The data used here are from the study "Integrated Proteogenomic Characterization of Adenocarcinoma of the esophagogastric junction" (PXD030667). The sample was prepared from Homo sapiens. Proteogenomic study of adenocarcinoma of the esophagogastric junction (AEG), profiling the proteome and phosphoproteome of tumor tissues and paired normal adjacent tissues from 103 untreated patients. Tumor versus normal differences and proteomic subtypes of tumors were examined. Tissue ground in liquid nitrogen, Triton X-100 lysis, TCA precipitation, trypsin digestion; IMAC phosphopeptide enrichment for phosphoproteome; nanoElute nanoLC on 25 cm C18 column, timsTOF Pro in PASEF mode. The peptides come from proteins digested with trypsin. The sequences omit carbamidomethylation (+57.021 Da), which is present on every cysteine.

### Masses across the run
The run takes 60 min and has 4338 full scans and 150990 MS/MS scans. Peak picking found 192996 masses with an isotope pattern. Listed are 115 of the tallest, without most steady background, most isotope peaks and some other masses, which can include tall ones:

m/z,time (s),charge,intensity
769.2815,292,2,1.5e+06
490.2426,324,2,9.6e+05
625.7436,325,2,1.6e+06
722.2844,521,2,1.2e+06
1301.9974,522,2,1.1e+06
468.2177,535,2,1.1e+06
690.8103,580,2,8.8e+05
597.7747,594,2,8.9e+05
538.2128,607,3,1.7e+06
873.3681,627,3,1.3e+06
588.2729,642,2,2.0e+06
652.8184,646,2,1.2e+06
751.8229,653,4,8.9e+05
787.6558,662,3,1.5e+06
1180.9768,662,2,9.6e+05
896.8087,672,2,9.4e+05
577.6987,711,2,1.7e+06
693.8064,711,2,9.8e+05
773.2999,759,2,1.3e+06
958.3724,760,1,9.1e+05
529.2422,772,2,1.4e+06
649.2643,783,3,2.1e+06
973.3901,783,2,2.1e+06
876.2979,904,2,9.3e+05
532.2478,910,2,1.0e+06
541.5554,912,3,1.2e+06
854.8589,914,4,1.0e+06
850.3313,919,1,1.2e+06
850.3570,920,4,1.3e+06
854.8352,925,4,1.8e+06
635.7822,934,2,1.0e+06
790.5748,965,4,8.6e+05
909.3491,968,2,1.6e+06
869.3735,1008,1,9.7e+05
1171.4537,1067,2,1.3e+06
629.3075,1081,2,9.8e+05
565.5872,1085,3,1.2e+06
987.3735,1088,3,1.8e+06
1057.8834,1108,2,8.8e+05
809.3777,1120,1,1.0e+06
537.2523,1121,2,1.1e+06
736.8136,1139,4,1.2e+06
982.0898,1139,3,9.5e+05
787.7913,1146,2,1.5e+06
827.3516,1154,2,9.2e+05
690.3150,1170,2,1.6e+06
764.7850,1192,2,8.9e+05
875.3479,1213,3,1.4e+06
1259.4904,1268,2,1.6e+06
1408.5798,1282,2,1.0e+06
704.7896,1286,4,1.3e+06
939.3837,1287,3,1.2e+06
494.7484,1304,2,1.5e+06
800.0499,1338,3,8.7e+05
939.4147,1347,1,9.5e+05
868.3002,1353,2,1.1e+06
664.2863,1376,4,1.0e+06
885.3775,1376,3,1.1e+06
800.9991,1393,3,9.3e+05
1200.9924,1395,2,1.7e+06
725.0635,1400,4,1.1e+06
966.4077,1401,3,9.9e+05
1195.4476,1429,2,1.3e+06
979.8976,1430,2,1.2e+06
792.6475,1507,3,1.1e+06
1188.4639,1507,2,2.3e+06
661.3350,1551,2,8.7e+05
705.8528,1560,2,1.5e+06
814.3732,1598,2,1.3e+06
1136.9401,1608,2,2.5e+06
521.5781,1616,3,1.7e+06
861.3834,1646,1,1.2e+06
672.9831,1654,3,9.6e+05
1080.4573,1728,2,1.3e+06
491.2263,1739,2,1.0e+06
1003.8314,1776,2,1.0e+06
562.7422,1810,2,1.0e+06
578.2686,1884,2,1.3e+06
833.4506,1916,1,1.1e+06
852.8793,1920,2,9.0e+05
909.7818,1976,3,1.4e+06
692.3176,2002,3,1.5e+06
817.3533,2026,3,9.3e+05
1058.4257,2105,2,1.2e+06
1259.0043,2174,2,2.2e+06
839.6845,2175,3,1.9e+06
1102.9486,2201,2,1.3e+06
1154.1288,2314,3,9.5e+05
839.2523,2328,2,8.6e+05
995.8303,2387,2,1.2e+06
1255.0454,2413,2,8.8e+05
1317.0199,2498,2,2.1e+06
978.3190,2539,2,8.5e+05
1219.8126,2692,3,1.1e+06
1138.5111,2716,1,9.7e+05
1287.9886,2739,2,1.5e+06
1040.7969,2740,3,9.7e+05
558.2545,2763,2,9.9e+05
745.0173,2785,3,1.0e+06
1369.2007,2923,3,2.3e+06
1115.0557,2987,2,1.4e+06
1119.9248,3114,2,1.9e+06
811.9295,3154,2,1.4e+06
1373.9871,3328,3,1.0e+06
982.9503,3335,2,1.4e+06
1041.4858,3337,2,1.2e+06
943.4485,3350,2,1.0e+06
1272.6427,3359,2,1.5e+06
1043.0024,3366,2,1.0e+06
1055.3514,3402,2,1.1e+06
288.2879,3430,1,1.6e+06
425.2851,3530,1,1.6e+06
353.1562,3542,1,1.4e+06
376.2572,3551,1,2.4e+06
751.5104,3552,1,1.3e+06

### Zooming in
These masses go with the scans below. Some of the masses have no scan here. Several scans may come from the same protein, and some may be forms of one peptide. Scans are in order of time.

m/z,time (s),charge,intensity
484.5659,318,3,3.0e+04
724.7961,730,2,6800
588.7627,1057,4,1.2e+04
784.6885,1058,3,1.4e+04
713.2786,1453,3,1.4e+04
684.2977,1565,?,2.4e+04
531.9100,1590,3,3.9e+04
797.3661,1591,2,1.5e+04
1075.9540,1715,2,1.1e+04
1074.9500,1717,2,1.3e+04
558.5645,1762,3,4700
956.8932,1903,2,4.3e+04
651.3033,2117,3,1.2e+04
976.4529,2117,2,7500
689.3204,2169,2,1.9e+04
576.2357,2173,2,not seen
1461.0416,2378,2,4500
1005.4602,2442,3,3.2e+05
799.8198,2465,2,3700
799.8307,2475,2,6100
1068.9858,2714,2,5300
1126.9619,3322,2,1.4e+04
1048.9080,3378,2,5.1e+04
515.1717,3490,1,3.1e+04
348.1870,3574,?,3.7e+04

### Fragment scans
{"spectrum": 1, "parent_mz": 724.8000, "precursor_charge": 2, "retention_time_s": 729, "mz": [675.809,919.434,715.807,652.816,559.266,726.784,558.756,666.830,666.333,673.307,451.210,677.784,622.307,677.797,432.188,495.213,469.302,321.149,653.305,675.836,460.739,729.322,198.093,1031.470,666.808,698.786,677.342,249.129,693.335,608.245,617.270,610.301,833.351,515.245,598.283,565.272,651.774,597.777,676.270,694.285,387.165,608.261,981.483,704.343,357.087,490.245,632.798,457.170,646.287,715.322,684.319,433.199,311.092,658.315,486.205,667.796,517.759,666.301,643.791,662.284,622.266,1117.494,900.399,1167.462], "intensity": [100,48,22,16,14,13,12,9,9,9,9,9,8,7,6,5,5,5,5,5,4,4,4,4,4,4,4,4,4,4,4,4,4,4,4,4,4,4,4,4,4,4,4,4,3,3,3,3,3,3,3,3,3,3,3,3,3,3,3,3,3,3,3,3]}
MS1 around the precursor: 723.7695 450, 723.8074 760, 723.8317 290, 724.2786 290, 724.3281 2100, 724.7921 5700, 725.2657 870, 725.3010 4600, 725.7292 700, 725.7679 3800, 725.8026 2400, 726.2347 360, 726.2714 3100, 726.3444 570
Suggested sequence: S[+79.9663]FSQPEAGGSHHK
Chance of being right: 0.55
Other candidates: SFS[+79.9663]QPEAGGSHHK 0.35
The fragments leave the site open.
Source protein: Heterogeneous nuclear ribonucleoprotein L-like (HNRNPLL, Q8WVV9)
Matched peaks for the first candidate: b4-H3PO4 432.188 | y9-H2O^2+ 451.210 | y4-H2O 490.245 | y10-H2O^2+ 515.245 | y11-H2O^2+ 558.756 | y6 622.307 | y12-NH3^2+ 632.798 | p-H3PO4^2+ 675.809 | y7 693.335 | p-H2O^2+ 715.807 | b7-H3PO4 729.322 | y9 919.434 | y11-NH3 1117.494

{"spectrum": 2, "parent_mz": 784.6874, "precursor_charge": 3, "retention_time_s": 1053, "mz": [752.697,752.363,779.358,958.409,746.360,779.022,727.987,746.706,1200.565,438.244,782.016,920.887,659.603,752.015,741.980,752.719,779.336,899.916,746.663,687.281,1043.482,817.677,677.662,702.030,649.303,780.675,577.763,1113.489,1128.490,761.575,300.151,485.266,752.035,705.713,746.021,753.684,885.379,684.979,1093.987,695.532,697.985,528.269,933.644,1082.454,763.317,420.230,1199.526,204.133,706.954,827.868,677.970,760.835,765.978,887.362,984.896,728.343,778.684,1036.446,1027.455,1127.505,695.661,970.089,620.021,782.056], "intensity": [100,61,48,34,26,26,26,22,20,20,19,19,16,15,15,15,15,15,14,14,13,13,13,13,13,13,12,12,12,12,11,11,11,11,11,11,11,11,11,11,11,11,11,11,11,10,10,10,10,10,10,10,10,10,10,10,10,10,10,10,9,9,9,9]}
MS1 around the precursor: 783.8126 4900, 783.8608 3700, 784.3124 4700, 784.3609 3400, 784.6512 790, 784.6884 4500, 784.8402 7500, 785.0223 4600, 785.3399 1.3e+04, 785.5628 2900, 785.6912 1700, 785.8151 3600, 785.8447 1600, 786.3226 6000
Suggested sequence: VAENVADKNEEPS[+79.9663]SNHIPHGK
Chance of being right: 0.55
Other candidates: VAENVADKNEEPSS[+79.9663]NHIPHGK 0.35
The fragments leave the site open.
Source protein: Protein GOLM2 (GOLM2, Q6P4E1)
Matched peaks for the first candidate: y2 204.133 | b3 300.151 | y4 438.244 | y10-H3PO4^2+ 528.269 | y18^3+ 684.979 | y19^3+ 727.987 | p-H3PO4^3+ 752.035 | y13^2+ 763.317 | p-H2O^3+ 778.684 | p-NH3^3+ 779.022 | p-NH3^3+ M+1 779.358

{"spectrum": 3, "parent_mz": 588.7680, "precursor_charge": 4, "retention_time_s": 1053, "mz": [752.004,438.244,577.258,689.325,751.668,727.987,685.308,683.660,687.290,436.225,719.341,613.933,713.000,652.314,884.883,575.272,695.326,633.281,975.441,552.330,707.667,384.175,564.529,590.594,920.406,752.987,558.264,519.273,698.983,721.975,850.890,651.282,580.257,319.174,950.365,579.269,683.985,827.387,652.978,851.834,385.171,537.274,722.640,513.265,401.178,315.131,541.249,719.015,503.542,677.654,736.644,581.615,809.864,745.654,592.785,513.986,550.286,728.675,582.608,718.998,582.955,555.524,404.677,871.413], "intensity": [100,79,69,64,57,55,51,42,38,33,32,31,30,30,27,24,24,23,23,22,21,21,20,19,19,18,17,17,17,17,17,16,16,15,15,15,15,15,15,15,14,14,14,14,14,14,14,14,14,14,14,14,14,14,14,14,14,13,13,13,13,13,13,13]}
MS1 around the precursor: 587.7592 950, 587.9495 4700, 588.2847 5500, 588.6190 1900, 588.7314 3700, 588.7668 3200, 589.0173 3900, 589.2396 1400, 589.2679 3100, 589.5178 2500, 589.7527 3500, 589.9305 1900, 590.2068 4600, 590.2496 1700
Suggested sequence: VAENVADKNEEPSS[+79.9663]NHIPHGK
Chance of being right: 0.65
Other candidates: VAENVADKNEEPS[+79.9663]SNHIPHGK 0.25
The fragments leave the site open.
Source protein: Protein GOLM2 (GOLM2, Q6P4E1)
Matched peaks for the first candidate: AEN internal 315.131 | y10^3+ 385.171 | y8-H3PO4^2+ 436.225 | y4 438.244 | b5 513.265 | y18^4+ 513.986 | y10^2+ 577.258 | y11-H3PO4^2+ 592.785 | y16^3+ 613.933 | y19^3+ 727.987 | y20^3+ 751.668 | y20^3+ M+1 752.004 | y16-H3PO4^2+ 871.413 | y15^2+ 884.883 | y16^2+ 920.406

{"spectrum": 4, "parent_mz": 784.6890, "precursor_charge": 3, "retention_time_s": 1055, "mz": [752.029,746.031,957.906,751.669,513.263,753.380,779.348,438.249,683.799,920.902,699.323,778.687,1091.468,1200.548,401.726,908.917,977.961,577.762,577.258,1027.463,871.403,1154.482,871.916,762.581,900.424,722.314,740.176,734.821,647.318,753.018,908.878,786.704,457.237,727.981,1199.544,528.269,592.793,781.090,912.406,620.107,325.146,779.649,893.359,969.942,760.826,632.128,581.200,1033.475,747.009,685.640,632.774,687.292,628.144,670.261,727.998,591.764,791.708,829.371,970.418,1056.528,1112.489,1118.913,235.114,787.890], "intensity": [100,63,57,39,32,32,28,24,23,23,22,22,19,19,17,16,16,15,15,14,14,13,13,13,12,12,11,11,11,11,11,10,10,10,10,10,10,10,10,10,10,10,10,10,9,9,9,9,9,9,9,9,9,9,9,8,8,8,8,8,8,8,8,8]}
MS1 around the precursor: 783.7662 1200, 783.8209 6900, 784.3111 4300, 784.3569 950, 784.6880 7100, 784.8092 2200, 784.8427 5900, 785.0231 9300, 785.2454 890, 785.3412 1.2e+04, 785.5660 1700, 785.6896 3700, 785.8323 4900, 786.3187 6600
Suggested sequence: VAENVADKNEEPS[+79.9663]SNHIPHGK
Chance of being right: 0.45
Other candidates: VAENVADKNEEPSS[+79.9663]NHIPHGK 0.45
The fragments leave the site open.
Source protein: Protein GOLM2 (GOLM2, Q6P4E1)
Matched peaks for the first candidate: y7^2+ 401.726 | y4 438.249 | b5 513.263 | y10-H3PO4^2+ 528.269 | y10^2+ 577.258 | y10^2+ M+1 577.762 | b11-NH3^2+ 591.764 | y11-H3PO4^2+ 592.793 | y11-H2O^2+ 632.774 | b7 699.323 | y19^3+ 727.981 | y20^3+ 751.669 | p-H3PO4^3+ 752.029 | p-H2O^3+ 778.687 | y16-H3PO4^2+ 871.403 | b17-H3PO4^2+ 908.917 | b17^2+ 957.906 | y17^2+ 969.942 | y18-H3PO4^2+ 977.961 | y19^2+ 1091.468 | b11 1199.544

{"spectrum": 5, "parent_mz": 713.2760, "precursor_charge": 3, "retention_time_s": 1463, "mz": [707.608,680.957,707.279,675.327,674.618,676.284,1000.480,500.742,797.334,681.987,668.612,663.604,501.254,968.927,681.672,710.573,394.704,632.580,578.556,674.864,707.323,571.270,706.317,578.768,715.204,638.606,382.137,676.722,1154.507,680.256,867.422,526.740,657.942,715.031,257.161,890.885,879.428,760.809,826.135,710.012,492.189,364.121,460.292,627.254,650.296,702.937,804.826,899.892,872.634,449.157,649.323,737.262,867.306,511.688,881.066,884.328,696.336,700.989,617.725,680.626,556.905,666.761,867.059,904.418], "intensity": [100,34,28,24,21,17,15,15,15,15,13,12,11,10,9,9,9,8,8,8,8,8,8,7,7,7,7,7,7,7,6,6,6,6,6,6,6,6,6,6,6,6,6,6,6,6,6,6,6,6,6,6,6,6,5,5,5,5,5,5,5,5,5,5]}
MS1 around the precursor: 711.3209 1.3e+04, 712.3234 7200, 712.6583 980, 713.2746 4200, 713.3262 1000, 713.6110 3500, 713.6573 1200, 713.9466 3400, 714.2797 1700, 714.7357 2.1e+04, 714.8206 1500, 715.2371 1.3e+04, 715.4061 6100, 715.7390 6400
Suggested sequence: QNCSQHESS[+79.9663]PDISHFER
Chance of being right: 0.65
Other candidates: QNCSQHES[+79.9663]SPDISHFER 0.25
The fragments leave the site open.
Source protein: Interleukin-6 receptor subunit beta (IL6ST, P40189)
Matched peaks for the first candidate: y6^2+ 394.704 | y8^2+ 500.742 | y10-H3PO4^2+ 578.768 | y15^3+ 632.580 | p-H3PO4^3+ 680.626 | p-H2O^3+ 707.279 | p-NH3^3+ 707.608 | y12^2+ 760.809 | b7-NH3 867.306 | b7 884.328 | y8 1000.480

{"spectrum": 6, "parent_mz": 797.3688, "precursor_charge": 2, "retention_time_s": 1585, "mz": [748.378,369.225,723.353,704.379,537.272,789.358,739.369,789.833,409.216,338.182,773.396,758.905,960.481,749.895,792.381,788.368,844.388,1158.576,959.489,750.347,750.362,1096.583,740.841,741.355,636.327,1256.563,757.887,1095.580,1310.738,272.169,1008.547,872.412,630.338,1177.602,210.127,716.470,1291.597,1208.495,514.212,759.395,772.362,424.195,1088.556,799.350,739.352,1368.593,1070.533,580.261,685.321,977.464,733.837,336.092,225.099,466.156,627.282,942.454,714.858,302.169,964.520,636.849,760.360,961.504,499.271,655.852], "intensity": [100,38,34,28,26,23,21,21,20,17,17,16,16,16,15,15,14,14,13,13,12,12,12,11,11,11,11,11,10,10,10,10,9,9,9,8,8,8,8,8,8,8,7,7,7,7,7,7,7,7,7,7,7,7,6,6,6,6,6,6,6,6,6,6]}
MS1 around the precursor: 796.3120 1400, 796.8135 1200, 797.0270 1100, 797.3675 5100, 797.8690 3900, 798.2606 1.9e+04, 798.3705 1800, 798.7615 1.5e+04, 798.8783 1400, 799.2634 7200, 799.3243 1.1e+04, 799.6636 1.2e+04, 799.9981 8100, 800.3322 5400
Suggested sequence: SHIAQWS[+79.9663]PHTPPR
Chance of being right: 0.99
Other candidates: none
Source protein: Interleukin-6 receptor subunit beta (IL6ST, P40189)
Matched peaks: b2 225.099 | y2 272.169 | b3 338.182 | y3 369.225 | b4 409.216 | b5 537.272 | y11-H3PO4^2+ 636.327 | y11^2+ 685.321 | y6 704.379 | b6 723.353 | p-H3PO4^2+ 748.378 | y7-H3PO4 773.396 | p-H2O^2+ 788.368 | b7-H3PO4 792.381 | y8-H3PO4 959.489 | y10-H3PO4 1158.576 | b10-NH3 1208.495 | y10 1256.563

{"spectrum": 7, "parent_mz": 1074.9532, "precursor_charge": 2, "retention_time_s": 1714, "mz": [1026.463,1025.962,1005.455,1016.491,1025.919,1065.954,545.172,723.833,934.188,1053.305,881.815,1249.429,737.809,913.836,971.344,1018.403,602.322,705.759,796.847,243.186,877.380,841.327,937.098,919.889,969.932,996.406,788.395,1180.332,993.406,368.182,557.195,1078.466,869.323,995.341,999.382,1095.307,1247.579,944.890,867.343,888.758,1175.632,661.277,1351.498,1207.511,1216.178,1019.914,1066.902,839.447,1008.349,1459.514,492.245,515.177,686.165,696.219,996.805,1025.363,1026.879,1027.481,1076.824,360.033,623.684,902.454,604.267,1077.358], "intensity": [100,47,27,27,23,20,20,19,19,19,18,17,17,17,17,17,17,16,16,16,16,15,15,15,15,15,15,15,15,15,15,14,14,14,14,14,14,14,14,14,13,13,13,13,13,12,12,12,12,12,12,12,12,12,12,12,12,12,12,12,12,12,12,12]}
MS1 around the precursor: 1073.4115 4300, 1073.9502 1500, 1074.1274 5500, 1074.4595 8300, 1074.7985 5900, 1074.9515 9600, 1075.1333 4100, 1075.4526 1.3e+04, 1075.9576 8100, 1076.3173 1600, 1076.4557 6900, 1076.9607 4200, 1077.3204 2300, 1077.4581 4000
Suggested sequence: LKTEEGEIDYS[+79.9663]AEEGENR
Chance of being right: 0.45
Other candidates: LKTEEGEIDY[+79.9663]SAEEGENR 0.40; something unlisted 0.15
The fragments leave the site open.
Source protein: Heterogeneous nuclear ribonucleoprotein L-like (HNRNPLL, Q8WVV9)
Matched peaks for the first candidate: y5 604.267 | y8 971.344 | y17^2+ 1018.403 | p-H3PO4^2+ 1025.962 | p-H3PO4^2+ M+1 1026.463 | p-H2O^2+ 1065.954 | b11-H3PO4 1247.579 | y10 1249.429

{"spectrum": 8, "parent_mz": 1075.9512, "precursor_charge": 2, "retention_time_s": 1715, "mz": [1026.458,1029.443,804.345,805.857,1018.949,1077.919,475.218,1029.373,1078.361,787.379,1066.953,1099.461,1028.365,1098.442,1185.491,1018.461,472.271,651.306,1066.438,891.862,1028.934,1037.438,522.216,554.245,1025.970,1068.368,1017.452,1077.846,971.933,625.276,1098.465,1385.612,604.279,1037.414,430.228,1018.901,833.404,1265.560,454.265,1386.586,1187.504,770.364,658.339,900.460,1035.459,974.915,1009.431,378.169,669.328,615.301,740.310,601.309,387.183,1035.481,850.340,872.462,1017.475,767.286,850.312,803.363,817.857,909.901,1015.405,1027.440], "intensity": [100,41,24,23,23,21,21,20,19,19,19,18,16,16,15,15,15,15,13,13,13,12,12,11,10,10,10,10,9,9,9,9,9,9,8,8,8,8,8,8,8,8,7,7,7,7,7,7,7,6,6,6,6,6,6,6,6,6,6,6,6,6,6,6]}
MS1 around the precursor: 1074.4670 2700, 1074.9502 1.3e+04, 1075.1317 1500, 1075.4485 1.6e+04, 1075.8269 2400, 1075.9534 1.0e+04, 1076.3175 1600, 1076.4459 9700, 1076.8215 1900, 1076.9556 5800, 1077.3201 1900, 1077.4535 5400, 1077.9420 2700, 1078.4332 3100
Suggested sequence: LKTEEGEIDYS[+79.9663]AEEGENR isolated at M+2
Chance of being right: 0.85
Other candidates: LKTEEGEIDY[+79.9663]SAEEGENR isolated at M+2 0.05
The fragments leave the site open.
Source protein: Heterogeneous nuclear ribonucleoprotein L-like (HNRNPLL, Q8WVV9)
Matched peaks for the first candidate: b4-H2O 454.265 | b4 472.271 | y4 475.218 | b5 601.309 | y5 604.279 | b6 658.339 | b7-NH3 770.364 | b7 787.379 | y7 804.345 | a8 872.462 | b8 900.460 | p-H3PO4^2+ 1025.970 | p-NH3^2+ 1066.438

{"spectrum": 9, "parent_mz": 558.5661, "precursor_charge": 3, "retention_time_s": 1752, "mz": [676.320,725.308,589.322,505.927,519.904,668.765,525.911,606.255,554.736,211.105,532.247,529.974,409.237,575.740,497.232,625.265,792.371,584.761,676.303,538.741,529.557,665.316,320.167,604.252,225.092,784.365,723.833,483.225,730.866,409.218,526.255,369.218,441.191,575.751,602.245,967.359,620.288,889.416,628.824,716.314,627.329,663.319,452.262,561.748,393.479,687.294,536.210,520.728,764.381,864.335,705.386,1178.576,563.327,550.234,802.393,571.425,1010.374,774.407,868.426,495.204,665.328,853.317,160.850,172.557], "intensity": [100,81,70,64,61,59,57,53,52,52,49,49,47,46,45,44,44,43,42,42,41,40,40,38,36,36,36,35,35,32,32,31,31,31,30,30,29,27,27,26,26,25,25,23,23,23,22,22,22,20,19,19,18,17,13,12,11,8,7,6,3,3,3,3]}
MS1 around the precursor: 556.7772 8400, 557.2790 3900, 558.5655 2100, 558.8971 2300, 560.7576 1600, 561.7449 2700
Relative to scan 6, the neutral mass is about 79.95 Da heavier. Shared peaks include scan 6's b4 and y3. Moved by the same mass, divided by the ion's charge: that scan's y11^2+ to 725.308.
Suggested sequence: SHIAQWS[+79.9663]PHT[+79.9663]PPR
Chance of being right: 0.99
Other candidates: none
Source protein: Interleukin-6 receptor subunit beta (IL6ST, P40189)
Matched peaks: b3-H2O 320.167 | y3 369.218 | b4 409.218 | y4-H3PO4 452.262 | p-H3PO4^3+ 525.911 | y12^3+ 529.557 | y4 550.234 | y5-H3PO4 589.322 | b10-H3PO4^2+ 604.252 | y10^2+ 668.765 | y11-H3PO4^2+ 676.320 | y5 687.294 | y11-H2O^2+ 716.314 | y11^2+ 725.308 | y6 784.365 | b7-H3PO4 792.371 | b8-H3PO4 889.416

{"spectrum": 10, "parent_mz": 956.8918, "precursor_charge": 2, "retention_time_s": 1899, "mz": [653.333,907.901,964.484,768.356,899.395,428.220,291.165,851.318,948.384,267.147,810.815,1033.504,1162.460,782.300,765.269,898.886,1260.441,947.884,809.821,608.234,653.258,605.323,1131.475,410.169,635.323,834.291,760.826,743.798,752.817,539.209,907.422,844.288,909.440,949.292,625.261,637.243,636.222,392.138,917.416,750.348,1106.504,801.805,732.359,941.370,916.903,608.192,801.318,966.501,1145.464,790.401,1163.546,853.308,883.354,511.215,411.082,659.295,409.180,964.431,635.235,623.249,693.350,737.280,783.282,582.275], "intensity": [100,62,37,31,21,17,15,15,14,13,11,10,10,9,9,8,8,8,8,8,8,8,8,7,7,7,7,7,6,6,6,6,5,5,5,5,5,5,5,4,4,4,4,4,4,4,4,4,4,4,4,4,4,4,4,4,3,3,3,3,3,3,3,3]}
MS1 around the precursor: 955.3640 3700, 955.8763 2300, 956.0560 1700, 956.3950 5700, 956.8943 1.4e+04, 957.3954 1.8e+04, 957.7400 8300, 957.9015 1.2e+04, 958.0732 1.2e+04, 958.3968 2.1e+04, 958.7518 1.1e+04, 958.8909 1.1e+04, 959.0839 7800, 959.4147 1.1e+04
Suggested sequence: FFDENES[+79.9663]PVDPQHGSK
Chance of being right: 0.99
Other candidates: none
Source protein: Protein GOLM2 (GOLM2, Q6P4E1)
Matched peaks: a2 267.147 | y3 291.165 | b3 410.169 | y4 428.220 | a4 511.215 | b4 539.209 | a5 625.261 | b5-H2O 635.235 | y6-H2O 635.323 | b5-NH3 636.222 | b5 653.258 | y6 653.333 | y13-NH3^2+ 743.798 | y7-H2O 750.348 | y14-H3PO4^2+ 760.826 | b6-NH3 765.269 | y7 768.356 | b6 782.300 | y14-NH3^2+ 801.318 | y14^2+ 809.821 | b7-H3PO4 851.318 | y15^2+ 883.354 | p-H3PO4^2+ 907.901 | p-H2O^2+ 947.884 | p-NH3^2+ 948.384 | b7 949.292 | y9 964.484 | y10-H3PO4 1033.504 | y10 1131.475 | b10-H3PO4 1162.460 | b10 1260.441

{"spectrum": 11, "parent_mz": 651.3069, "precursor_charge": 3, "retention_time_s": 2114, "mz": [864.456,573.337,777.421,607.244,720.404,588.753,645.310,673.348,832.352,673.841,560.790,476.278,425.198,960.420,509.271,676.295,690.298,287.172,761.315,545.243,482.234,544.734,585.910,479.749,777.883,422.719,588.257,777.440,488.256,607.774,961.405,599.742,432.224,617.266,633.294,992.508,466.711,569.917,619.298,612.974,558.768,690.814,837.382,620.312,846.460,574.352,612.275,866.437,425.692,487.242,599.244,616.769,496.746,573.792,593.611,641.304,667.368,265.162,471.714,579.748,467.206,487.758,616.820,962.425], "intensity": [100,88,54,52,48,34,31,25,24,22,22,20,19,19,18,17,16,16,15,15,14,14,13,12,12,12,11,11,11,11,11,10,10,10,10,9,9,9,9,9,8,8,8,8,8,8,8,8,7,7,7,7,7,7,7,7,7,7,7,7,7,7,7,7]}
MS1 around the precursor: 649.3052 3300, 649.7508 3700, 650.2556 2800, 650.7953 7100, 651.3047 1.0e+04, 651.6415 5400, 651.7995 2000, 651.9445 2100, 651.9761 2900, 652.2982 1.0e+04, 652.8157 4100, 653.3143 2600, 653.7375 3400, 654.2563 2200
Suggested sequence: AKT[+79.9663]PEPGAQQSGFPTLSR
Chance of being right: 0.99
Other candidates: none
Source protein: Zinc finger protein 408 (ZNF408, Q9H9D4)
Matched peaks: y5^2+ 287.172 | b9-H2O^2+ 471.714 | y4 476.278 | PGAQQ internal 482.234 | y9-H2O^2+ 487.758 | y9-NH3^2+ 488.256 | b5-H3PO4 509.271 | b10^2+ 544.734 | y10^2+ 560.790 | y5 573.337 | b11-NH3^2+ 579.748 | b11^2+ 588.257 | b5 607.244 | b12-H2O^2+ 607.774 | b12^2+ 616.769 | b12^2+ M+1 617.266 | b13-H3PO4^2+ 641.304 | p-H2O^3+ 645.310 | y13^2+ 673.348 | b13^2+ 690.298 | y6 720.404 | b7 761.315 | y7 777.421 | y15-NH3^2+ 777.883 | b8 832.352 | b16-NH3^2+ 837.382 | y8-H2O 846.460 | y8 864.456 | b9 960.420 | y9 992.508

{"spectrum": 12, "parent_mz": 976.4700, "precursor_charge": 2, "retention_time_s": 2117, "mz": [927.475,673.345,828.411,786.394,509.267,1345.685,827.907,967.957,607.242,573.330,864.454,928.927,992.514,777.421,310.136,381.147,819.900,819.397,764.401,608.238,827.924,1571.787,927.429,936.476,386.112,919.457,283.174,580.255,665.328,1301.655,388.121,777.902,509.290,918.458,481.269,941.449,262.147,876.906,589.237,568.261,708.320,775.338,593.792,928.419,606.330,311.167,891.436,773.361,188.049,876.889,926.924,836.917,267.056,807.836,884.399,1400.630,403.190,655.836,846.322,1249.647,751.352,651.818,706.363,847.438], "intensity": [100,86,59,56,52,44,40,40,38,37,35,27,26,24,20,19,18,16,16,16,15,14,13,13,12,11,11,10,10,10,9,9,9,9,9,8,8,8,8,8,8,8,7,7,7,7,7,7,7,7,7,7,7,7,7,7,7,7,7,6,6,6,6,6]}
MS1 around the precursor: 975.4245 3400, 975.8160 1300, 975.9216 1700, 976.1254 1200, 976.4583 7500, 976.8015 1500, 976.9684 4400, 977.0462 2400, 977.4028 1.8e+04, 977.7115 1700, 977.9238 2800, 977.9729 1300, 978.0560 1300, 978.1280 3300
Same neutral mass as scan 11, at another charge and at about the same time. Shared peaks include that scan's b5, y5, y7, y8, y9 and y13^2+.
Suggested sequence: AKT[+79.9663]PEPGAQQSGFPTLSR
Chance of being right: 0.99
Other candidates: none
Source protein: Zinc finger protein 408 (ZNF408, Q9H9D4)
Matched peaks: y2 262.147 | b3-H3PO4 283.174 | b3 381.147 | b5-H3PO4 509.267 | y5 573.330 | b5-H2O 589.237 | b6-H3PO4 606.330 | b5 607.242 | y13^2+ 673.345 | y7 777.421 | y15^2+ 786.394 | y16-H3PO4^2+ 827.907 | y16-H3PO4^2+ M+1 828.411 | y8-NH3 847.438 | y8 864.454 | y16^2+ 876.906 | p-H3PO4^2+ 927.475 | p-NH3^2+ 967.957 | y9 992.514 | y13 1345.685 | y15 1571.787

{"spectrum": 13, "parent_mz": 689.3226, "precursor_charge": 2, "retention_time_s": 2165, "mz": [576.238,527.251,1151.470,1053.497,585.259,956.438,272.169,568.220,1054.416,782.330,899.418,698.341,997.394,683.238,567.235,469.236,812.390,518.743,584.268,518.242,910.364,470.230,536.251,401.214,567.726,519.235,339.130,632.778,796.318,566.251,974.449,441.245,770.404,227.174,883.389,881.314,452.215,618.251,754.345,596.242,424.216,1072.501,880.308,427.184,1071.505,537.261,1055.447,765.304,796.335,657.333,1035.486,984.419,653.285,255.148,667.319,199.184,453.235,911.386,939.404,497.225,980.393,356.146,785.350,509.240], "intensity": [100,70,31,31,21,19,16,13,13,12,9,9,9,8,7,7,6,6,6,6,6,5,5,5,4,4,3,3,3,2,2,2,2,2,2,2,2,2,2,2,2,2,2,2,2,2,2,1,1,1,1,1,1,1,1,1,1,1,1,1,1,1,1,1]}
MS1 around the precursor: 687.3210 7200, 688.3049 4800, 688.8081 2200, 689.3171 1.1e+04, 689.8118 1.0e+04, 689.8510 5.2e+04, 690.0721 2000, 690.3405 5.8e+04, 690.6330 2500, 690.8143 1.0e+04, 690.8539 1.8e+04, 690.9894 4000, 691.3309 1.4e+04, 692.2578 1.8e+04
Suggested sequence: LIPGSNLDS[+79.9663]EPR
Chance of being right: 0.99
Other candidates: none
Source protein: Protein GOLM2 (GOLM2, Q6P4E1)
Matched peaks: b2 227.174 | y2-NH3 255.148 | y2 272.169 | y3 401.214 | PGSNL internal 469.236 | y4-H3PO4 470.230 | y10-H3PO4^2+ 527.251 | y10-H2O^2+ 567.235 | y10-NH3^2+ 567.726 | y10^2+ 576.238 | PGSNLD internal 584.268 | y5-H3PO4 585.259 | y11^2+ 632.778 | y5 683.238 | y6-H3PO4 698.341 | y6 796.318 | y7-H3PO4 812.390 | y8-H3PO4 899.418 | y7 910.364 | y9-H3PO4 956.438 | y8 997.394 | y10-H3PO4 1053.497 | y9 1054.416 | y10 1151.470

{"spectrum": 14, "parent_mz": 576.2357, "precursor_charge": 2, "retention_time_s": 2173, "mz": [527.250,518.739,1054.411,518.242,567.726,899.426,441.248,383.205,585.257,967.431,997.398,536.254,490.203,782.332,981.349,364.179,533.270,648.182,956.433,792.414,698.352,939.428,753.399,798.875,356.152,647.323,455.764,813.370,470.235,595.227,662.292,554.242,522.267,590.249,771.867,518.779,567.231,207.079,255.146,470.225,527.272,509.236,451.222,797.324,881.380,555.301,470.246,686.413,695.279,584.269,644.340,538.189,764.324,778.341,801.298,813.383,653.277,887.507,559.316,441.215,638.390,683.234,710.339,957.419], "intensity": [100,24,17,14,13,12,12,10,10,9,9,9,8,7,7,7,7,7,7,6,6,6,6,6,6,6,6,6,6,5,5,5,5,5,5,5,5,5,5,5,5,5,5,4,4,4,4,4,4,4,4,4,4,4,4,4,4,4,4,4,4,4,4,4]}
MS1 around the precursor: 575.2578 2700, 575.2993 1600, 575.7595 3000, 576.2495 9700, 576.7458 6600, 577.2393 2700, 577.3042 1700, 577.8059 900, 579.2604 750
Compared with scan 13, the neutral mass is about 226.17 Da lighter. Recurring here: scan 13's y5, y8 and y9.
Suggested sequence: PGSNLDS[+79.9663]EPR
Chance of being right: 0.99
Other candidates: none
Source protein: Protein GOLM2 (GOLM2, Q6P4E1)
Matched peaks: y2-NH3 255.146 | b4 356.152 | y3-H2O 383.205 | b5-H2O 451.222 | y4-H3PO4 470.235 | y8-H2O^2+ 490.203 | p-H3PO4^2+ 527.250 | p-H2O^2+ 567.231 | p-NH3^2+ 567.726 | b6 584.269 | y5-H3PO4 585.257 | b7-H3PO4 653.277 | y5 683.234 | y6-H3PO4 698.352 | b8-H3PO4 782.332 | y8-H3PO4 899.426 | y9-H3PO4 956.433 | y8 997.398 | y9 1054.411

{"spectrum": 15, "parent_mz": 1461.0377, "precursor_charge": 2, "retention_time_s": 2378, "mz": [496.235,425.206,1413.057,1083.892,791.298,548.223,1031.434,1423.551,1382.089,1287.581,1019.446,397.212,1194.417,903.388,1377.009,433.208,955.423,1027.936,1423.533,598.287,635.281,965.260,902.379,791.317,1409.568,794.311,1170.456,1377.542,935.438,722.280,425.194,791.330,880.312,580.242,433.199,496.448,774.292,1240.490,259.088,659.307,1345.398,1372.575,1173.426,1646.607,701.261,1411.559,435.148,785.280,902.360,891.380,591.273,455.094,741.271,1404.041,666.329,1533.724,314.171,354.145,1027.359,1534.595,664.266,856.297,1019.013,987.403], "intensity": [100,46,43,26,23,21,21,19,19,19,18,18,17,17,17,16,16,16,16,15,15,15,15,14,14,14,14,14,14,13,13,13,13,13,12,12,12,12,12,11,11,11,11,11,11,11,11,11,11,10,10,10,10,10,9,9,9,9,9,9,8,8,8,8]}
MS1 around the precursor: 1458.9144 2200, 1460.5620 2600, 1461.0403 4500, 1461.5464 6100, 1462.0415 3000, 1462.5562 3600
Suggested sequence: QAELAY[+79.9663]NEEEDGDGGEEDVQDDEER
Chance of being right: 0.60
Other candidates: something unlisted 0.40
Source protein: Protein GOLM2 (GOLM2, Q6P4E1), if the peptide is right
Matched peaks: AEL internal 314.171 | b4-NH3 425.206 | y3 433.208 | b5-NH3 496.235 | y4 548.223 | y6-NH3 774.292 | y6 791.317 | y8-H2O 987.403 | y12 1377.542 | y15-H2O 1646.607

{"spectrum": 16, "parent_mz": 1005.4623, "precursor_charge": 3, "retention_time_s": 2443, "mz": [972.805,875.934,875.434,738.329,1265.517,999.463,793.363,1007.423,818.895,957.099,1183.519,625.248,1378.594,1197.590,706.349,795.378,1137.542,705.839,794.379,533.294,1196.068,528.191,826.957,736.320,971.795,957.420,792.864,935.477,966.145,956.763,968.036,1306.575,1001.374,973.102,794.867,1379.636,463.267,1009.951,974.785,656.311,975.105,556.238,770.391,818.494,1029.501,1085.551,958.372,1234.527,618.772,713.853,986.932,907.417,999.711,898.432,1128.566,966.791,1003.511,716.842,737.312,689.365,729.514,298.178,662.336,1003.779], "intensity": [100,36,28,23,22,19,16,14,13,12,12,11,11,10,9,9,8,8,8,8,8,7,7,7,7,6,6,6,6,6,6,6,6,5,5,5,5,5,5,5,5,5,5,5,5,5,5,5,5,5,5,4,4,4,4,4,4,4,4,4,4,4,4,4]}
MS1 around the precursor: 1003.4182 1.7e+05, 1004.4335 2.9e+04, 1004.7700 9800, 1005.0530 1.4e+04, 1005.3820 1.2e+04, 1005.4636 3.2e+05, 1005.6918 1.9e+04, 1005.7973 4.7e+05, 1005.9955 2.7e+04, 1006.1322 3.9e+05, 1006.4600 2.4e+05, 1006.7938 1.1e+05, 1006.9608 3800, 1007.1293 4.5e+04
Suggested sequence: EPVSLEEWTKNIDS[+79.9663]EGRILNVDN[+0.9840]M[+15.9949]K isolated at M+1
Chance of being right: 0.15
Other candidates: EPVSLEEWTKNIDS[+79.9663]EGRILNVDNM[+15.9949]K isolated at M+2 0.10; EPVSLEEWTKNIDS[+79.9663]EGRILN[+0.9840]VDNM[+15.9949]K isolated at M+1 0.05; something unlisted 0.70
Deamidation and a 13C precursor both add about 1 Da.
Source protein: TBC1 domain family member 15 (TBC1D15, Q8TC07), if the peptide is right
Matched peaks for the first candidate: a3 298.178 | b12^2+ 713.853 | y6 737.312 | p-NH3^3+ 999.463 | b20^2+ 1196.068

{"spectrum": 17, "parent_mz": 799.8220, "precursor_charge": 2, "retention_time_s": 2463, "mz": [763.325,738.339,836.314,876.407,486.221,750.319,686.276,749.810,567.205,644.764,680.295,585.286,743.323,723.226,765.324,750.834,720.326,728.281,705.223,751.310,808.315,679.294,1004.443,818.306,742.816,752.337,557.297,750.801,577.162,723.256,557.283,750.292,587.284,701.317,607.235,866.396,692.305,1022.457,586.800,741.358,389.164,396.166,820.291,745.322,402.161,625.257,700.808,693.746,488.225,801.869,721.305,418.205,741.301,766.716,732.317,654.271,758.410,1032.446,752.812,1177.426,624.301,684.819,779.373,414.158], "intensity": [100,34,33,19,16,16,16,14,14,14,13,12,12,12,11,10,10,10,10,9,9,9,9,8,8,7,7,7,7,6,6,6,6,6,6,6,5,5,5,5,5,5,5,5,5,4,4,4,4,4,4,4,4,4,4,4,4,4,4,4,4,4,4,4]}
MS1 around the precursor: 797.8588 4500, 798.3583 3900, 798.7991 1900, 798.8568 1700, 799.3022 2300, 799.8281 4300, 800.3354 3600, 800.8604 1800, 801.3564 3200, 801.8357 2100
Suggested sequence: NDS[+79.9663]PTQIPVSSDVC
Chance of being right: 0.55
Other candidates: something unlisted 0.45
Source protein: TBC1 domain family member 15 (TBC1D15, Q8TC07), if the peptide is right
Matched peaks: VSSD internal 389.164 | y5 567.205 | b5-H2O 577.162 | PVSSDV internal 585.286 | b6-H3PO4 625.257 | b6-H2O 705.223 | b6 723.226 | b7-H3PO4 738.339 | y7-H2O 745.322 | p-H3PO4^2+ 750.834 | y7 763.325 | a7 808.315 | b7-H2O 818.306 | b7 836.314 | y8 876.407

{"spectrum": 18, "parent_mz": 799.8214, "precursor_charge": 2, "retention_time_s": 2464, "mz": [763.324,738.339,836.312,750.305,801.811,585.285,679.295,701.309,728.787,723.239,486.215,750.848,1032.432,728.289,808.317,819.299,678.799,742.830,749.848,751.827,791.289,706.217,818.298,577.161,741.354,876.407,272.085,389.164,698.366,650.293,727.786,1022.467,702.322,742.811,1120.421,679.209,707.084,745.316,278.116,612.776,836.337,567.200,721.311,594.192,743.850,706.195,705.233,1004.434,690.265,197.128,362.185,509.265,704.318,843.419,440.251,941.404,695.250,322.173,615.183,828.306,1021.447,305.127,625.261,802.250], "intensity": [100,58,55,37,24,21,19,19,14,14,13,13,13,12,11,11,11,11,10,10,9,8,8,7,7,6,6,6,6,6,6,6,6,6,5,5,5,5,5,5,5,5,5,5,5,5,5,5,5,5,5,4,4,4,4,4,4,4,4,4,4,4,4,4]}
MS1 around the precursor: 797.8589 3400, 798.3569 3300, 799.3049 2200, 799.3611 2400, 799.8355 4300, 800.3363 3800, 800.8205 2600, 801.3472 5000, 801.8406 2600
Suggested sequence: NDS[+79.9663]PTQIPVSSDVC
Chance of being right: 0.60
Other candidates: NDSPT[+79.9663]QIPVSSDVC 0.05; something unlisted 0.35
The fragments leave the site open.
Source protein: TBC1 domain family member 15 (TBC1D15, Q8TC07), if the peptide is right
Matched peaks for the first candidate: PV internal 197.128 | y2 278.116 | VSSD internal 389.164 | PVSSD internal 486.215 | y5 567.200 | b5-H2O 577.161 | PVSSDV internal 585.285 | b7-H3PO4 738.339 | y7-H2O 745.316 | y7 763.324 | a7 808.317 | b7-H2O 818.298 | b7 836.312 | y8 876.407 | a9 1004.434 | b9 1032.432

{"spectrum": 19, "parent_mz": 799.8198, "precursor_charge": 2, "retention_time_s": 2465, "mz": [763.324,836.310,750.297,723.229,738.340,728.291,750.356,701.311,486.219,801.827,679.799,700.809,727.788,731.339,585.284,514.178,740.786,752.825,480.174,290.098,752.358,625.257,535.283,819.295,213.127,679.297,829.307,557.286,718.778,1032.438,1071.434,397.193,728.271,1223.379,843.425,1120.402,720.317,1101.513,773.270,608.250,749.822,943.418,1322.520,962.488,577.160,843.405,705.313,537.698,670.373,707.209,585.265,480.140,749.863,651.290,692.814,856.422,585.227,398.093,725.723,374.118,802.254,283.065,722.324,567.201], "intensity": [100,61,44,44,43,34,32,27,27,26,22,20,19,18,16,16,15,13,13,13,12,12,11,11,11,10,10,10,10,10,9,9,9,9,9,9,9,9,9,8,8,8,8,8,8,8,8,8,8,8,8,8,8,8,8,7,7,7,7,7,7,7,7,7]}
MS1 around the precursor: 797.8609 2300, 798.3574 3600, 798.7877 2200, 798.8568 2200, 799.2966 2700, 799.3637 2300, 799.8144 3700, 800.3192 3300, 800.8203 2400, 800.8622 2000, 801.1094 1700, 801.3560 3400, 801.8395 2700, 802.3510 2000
Suggested sequence: NDS[+79.9663]PTQIPVSSDVC
Chance of being right: 0.55
Other candidates: NDSPT[+79.9663]QIPVSSDVC 0.10; something unlisted 0.35
The fragments leave the site open.
Source protein: TBC1 domain family member 15 (TBC1D15, Q8TC07), if the peptide is right
Matched peaks for the first candidate: SSD internal 290.098 | y4 480.174 | PVSSD internal 486.219 | y5 567.201 | b5-H2O 577.160 | PVSSDV internal 585.284 | b6-H3PO4 625.257 | b6 723.229 | b7-H3PO4 738.340 | y7 763.324 | b7-NH3 819.295 | b7 836.310 | b9 1032.438

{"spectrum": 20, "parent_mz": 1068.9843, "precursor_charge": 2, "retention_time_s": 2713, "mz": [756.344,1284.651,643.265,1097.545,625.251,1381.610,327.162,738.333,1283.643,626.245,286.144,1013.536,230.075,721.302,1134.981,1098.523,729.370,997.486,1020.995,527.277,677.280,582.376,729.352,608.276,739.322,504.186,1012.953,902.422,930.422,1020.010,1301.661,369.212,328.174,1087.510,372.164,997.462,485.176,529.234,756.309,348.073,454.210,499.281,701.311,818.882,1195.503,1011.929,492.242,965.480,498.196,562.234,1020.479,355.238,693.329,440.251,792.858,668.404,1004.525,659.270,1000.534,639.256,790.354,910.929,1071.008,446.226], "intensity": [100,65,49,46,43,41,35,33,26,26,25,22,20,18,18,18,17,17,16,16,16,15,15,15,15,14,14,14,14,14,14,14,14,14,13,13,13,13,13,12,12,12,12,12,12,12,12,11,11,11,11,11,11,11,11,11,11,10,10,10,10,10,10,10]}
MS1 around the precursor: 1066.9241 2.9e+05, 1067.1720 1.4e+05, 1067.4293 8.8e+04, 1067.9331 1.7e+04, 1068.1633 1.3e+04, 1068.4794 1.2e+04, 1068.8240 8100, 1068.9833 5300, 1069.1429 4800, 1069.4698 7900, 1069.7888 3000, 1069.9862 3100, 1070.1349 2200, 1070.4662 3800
Suggested sequence: NDSPTQIPVSSDVCRLT[+79.9663]PA
Chance of being right: 0.75
Other candidates: NDSPTQIPVSS[+79.9663]DVCRLTPA 0.10; something unlisted 0.15
The fragments leave the site open.
Source protein: TBC1 domain family member 15 (TBC1D15, Q8TC07)
Matched peaks for the first candidate: b2 230.075 | PTQ internal 327.162 | PTQI internal 440.251 | b6-H2O 625.251 | b6 643.265 | b7-H2O 738.333 | b7-NH3 739.322 | b7 756.344 | y16-NH3^2+ 902.422 | y16^2+ 910.929 | y10-H3PO4 1087.510 | y12-H3PO4 1283.643 | y12 1381.610

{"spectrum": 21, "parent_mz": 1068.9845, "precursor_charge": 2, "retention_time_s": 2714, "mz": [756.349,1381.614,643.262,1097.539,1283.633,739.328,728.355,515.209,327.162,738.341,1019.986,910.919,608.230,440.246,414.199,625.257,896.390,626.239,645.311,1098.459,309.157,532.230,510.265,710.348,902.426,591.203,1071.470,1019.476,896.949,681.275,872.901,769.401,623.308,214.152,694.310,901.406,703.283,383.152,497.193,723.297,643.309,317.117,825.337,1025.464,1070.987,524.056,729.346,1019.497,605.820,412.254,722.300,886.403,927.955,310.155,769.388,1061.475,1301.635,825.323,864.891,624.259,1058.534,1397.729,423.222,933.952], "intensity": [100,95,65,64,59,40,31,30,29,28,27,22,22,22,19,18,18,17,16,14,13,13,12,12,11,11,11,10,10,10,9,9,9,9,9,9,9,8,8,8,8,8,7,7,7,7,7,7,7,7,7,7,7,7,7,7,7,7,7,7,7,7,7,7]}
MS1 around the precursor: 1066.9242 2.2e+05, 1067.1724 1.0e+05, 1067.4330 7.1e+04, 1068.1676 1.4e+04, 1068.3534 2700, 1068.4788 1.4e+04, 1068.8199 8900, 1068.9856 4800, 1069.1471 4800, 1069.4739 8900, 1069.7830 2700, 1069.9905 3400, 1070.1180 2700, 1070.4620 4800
Suggested sequence: NDSPTQIPVSSDVCRLT[+79.9663]PA
Chance of being right: 0.90
Other candidates: none
Source protein: TBC1 domain family member 15 (TBC1D15, Q8TC07)
Matched peaks: PTQ internal 327.162 | SPTQ internal 414.199 | PTQI internal 440.246 | b5-H2O 497.193 | b5 515.209 | b6-H2O 625.257 | b6-NH3 626.239 | b6 643.262 | a7 728.355 | b7-H2O 738.341 | b7-NH3 739.328 | b7 756.349 | y7 896.390 | y16-NH3^2+ 902.426 | y16^2+ 910.919 | p-H3PO4^2+ 1019.986 | y9 1098.459 | y12-H3PO4 1283.633 | y12 1381.614

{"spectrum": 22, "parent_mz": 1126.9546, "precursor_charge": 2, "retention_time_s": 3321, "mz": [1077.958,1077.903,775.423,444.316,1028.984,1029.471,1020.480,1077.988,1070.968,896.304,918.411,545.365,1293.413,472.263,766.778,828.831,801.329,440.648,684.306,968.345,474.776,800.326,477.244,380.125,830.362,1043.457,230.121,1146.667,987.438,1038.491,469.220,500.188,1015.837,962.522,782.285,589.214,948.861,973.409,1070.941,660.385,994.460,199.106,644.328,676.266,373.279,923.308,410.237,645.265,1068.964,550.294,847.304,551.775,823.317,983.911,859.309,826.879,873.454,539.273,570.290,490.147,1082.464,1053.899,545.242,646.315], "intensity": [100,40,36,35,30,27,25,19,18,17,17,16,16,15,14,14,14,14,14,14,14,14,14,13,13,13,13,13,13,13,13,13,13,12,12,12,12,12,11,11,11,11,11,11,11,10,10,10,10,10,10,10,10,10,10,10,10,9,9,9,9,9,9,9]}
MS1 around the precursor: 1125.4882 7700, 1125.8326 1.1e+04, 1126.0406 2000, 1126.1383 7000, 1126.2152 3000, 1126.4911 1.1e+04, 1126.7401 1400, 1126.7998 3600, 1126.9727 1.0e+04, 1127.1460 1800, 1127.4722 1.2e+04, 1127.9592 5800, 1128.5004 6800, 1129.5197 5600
Suggested sequence: RGTGQS[+79.9663]DDS[+79.9663]DIWDDTALIK
Chance of being right: 0.65
Other candidates: RGT[+79.9663]GQSDDS[+79.9663]DIWDDTALIK 0.25
The fragments leave the site open.
Source protein: Survival motor neuron protein (SMN1, Q16637)
Matched peaks for the first candidate: y3 373.279 | y4 444.316 | y5 545.365 | y6 660.385 | b7-H3PO4 684.306 | y7 775.423 | b7 782.285 | b15-H2O^2+ 896.304 | b18^2+ 1053.899 | p-H3PO4^2+ 1077.958

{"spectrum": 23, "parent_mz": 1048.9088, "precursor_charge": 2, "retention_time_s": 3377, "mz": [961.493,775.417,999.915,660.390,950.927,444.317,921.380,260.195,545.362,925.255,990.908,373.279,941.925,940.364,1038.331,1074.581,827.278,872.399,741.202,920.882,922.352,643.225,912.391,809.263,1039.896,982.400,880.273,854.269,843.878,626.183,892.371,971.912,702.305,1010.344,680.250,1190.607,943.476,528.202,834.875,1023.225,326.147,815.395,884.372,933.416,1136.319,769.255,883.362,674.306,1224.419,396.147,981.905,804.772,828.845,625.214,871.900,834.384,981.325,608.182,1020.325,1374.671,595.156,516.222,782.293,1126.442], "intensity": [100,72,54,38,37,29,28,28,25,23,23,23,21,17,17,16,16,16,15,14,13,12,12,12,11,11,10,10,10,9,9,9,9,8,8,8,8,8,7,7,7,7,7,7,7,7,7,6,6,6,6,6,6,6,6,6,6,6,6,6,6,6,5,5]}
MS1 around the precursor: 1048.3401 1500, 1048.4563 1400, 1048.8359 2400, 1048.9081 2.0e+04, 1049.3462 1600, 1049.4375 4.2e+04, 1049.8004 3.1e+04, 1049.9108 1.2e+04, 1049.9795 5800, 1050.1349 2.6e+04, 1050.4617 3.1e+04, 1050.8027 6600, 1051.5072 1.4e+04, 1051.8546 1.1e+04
Suggested sequence: GTGQS[+79.9663]DDS[+79.9663]DIWDDTALIK
Chance of being right: 0.95
Other candidates: none
Source protein: Survival motor neuron protein (SMN1, Q16637)
Matched peaks: y2 260.195 | b4-H2O 326.147 | y3 373.279 | y4 444.317 | b6-H3PO4 528.202 | y5 545.362 | b6 626.183 | b7-H3PO4 643.225 | y6 660.390 | b7 741.202 | y7 775.417 | y15-H3PO4^2+ 892.371 | y16-H3PO4^2+ 920.882 | y16-H3PO4^2+ M+1 921.380 | b9-H3PO4 925.255 | y8-H2O 943.476 | y8 961.493 | p-H3PO4^2+ 999.915 | b9 1023.225 | b10-H3PO4 1038.331 | p-H2O^2+ 1039.896 | y9 1074.581 | b10 1136.319 | b11-H3PO4 1224.419

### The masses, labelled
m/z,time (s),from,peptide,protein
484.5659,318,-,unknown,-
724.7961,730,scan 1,S[+79.9663]FSQPEAGGSHHK (site uncertain),HNRNPLL
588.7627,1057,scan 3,VAENVADKNEEPSS[+79.9663]NHIPHGK (site uncertain),GOLM2
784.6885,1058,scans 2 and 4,VAENVADKNEEPS[+79.9663]SNHIPHGK (site uncertain),GOLM2
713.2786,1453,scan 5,QNCSQHESS[+79.9663]PDISHFER (site uncertain),IL6ST
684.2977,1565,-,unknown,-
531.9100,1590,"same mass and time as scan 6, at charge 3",SHIAQWS[+79.9663]PHTPPR,IL6ST
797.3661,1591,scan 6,SHIAQWS[+79.9663]PHTPPR,IL6ST
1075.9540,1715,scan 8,LKTEEGEIDYS[+79.9663]AEEGENR isolated at M+2 (site uncertain),HNRNPLL
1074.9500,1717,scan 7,LKTEEGEIDYS[+79.9663]AEEGENR (site uncertain),HNRNPLL
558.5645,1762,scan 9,SHIAQWS[+79.9663]PHT[+79.9663]PPR,IL6ST
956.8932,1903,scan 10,FFDENES[+79.9663]PVDPQHGSK,GOLM2
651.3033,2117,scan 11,AKT[+79.9663]PEPGAQQSGFPTLSR,ZNF408
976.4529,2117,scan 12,AKT[+79.9663]PEPGAQQSGFPTLSR,ZNF408
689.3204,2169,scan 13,LIPGSNLDS[+79.9663]EPR,GOLM2
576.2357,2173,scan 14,PGSNLDS[+79.9663]EPR,GOLM2
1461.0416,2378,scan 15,QAELAY[+79.9663]NEEEDGDGGEEDVQDDEER (uncertain),"GOLM2, if the peptide is right"
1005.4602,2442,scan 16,EPVSLEEWTKNIDS[+79.9663]EGRILNVDN[+0.9840]M[+15.9949]K isolated at M+1 (only a guess),"TBC1D15, if the peptide is right"
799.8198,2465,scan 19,NDS[+79.9663]PTQIPVSSDVC (uncertain),"TBC1D15, if the peptide is right"
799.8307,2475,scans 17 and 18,NDS[+79.9663]PTQIPVSSDVC (uncertain),"TBC1D15, if the peptide is right"
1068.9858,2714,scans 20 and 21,NDSPTQIPVSSDVCRLT[+79.9663]PA,TBC1D15
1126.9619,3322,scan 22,RGTGQS[+79.9663]DDS[+79.9663]DIWDDTALIK (site uncertain),SMN1
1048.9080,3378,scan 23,GTGQS[+79.9663]DDS[+79.9663]DIWDDTALIK,SMN1
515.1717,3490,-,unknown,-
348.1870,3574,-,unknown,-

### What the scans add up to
- Scans 1, 7 and 8: 2 peptides of Heterogeneous nuclear ribonucleoprotein L-like (HNRNPLL, Q8WVV9). These scans cover residues 25-42 and 59-71 of its 542 residues.
- Scans 2, 3, 4, 10, 13 and 14: 4 peptides of Protein GOLM2 (GOLM2, Q6P4E1). These scans cover residues 220-240, 324-335 and 360-375 of its 436 residues. Scan 15 may belong here too.
- Scans 5, 6 and 9: 2 peptides of Interleukin-6 receptor subunit beta (IL6ST, P40189). These scans cover residues 661-673 and 817-833 of its 918 residues.
- Scans 22 and 23: 2 peptides of Survival motor neuron protein (SMN1, Q16637). These scans cover residues 23-41 of its 294 residues.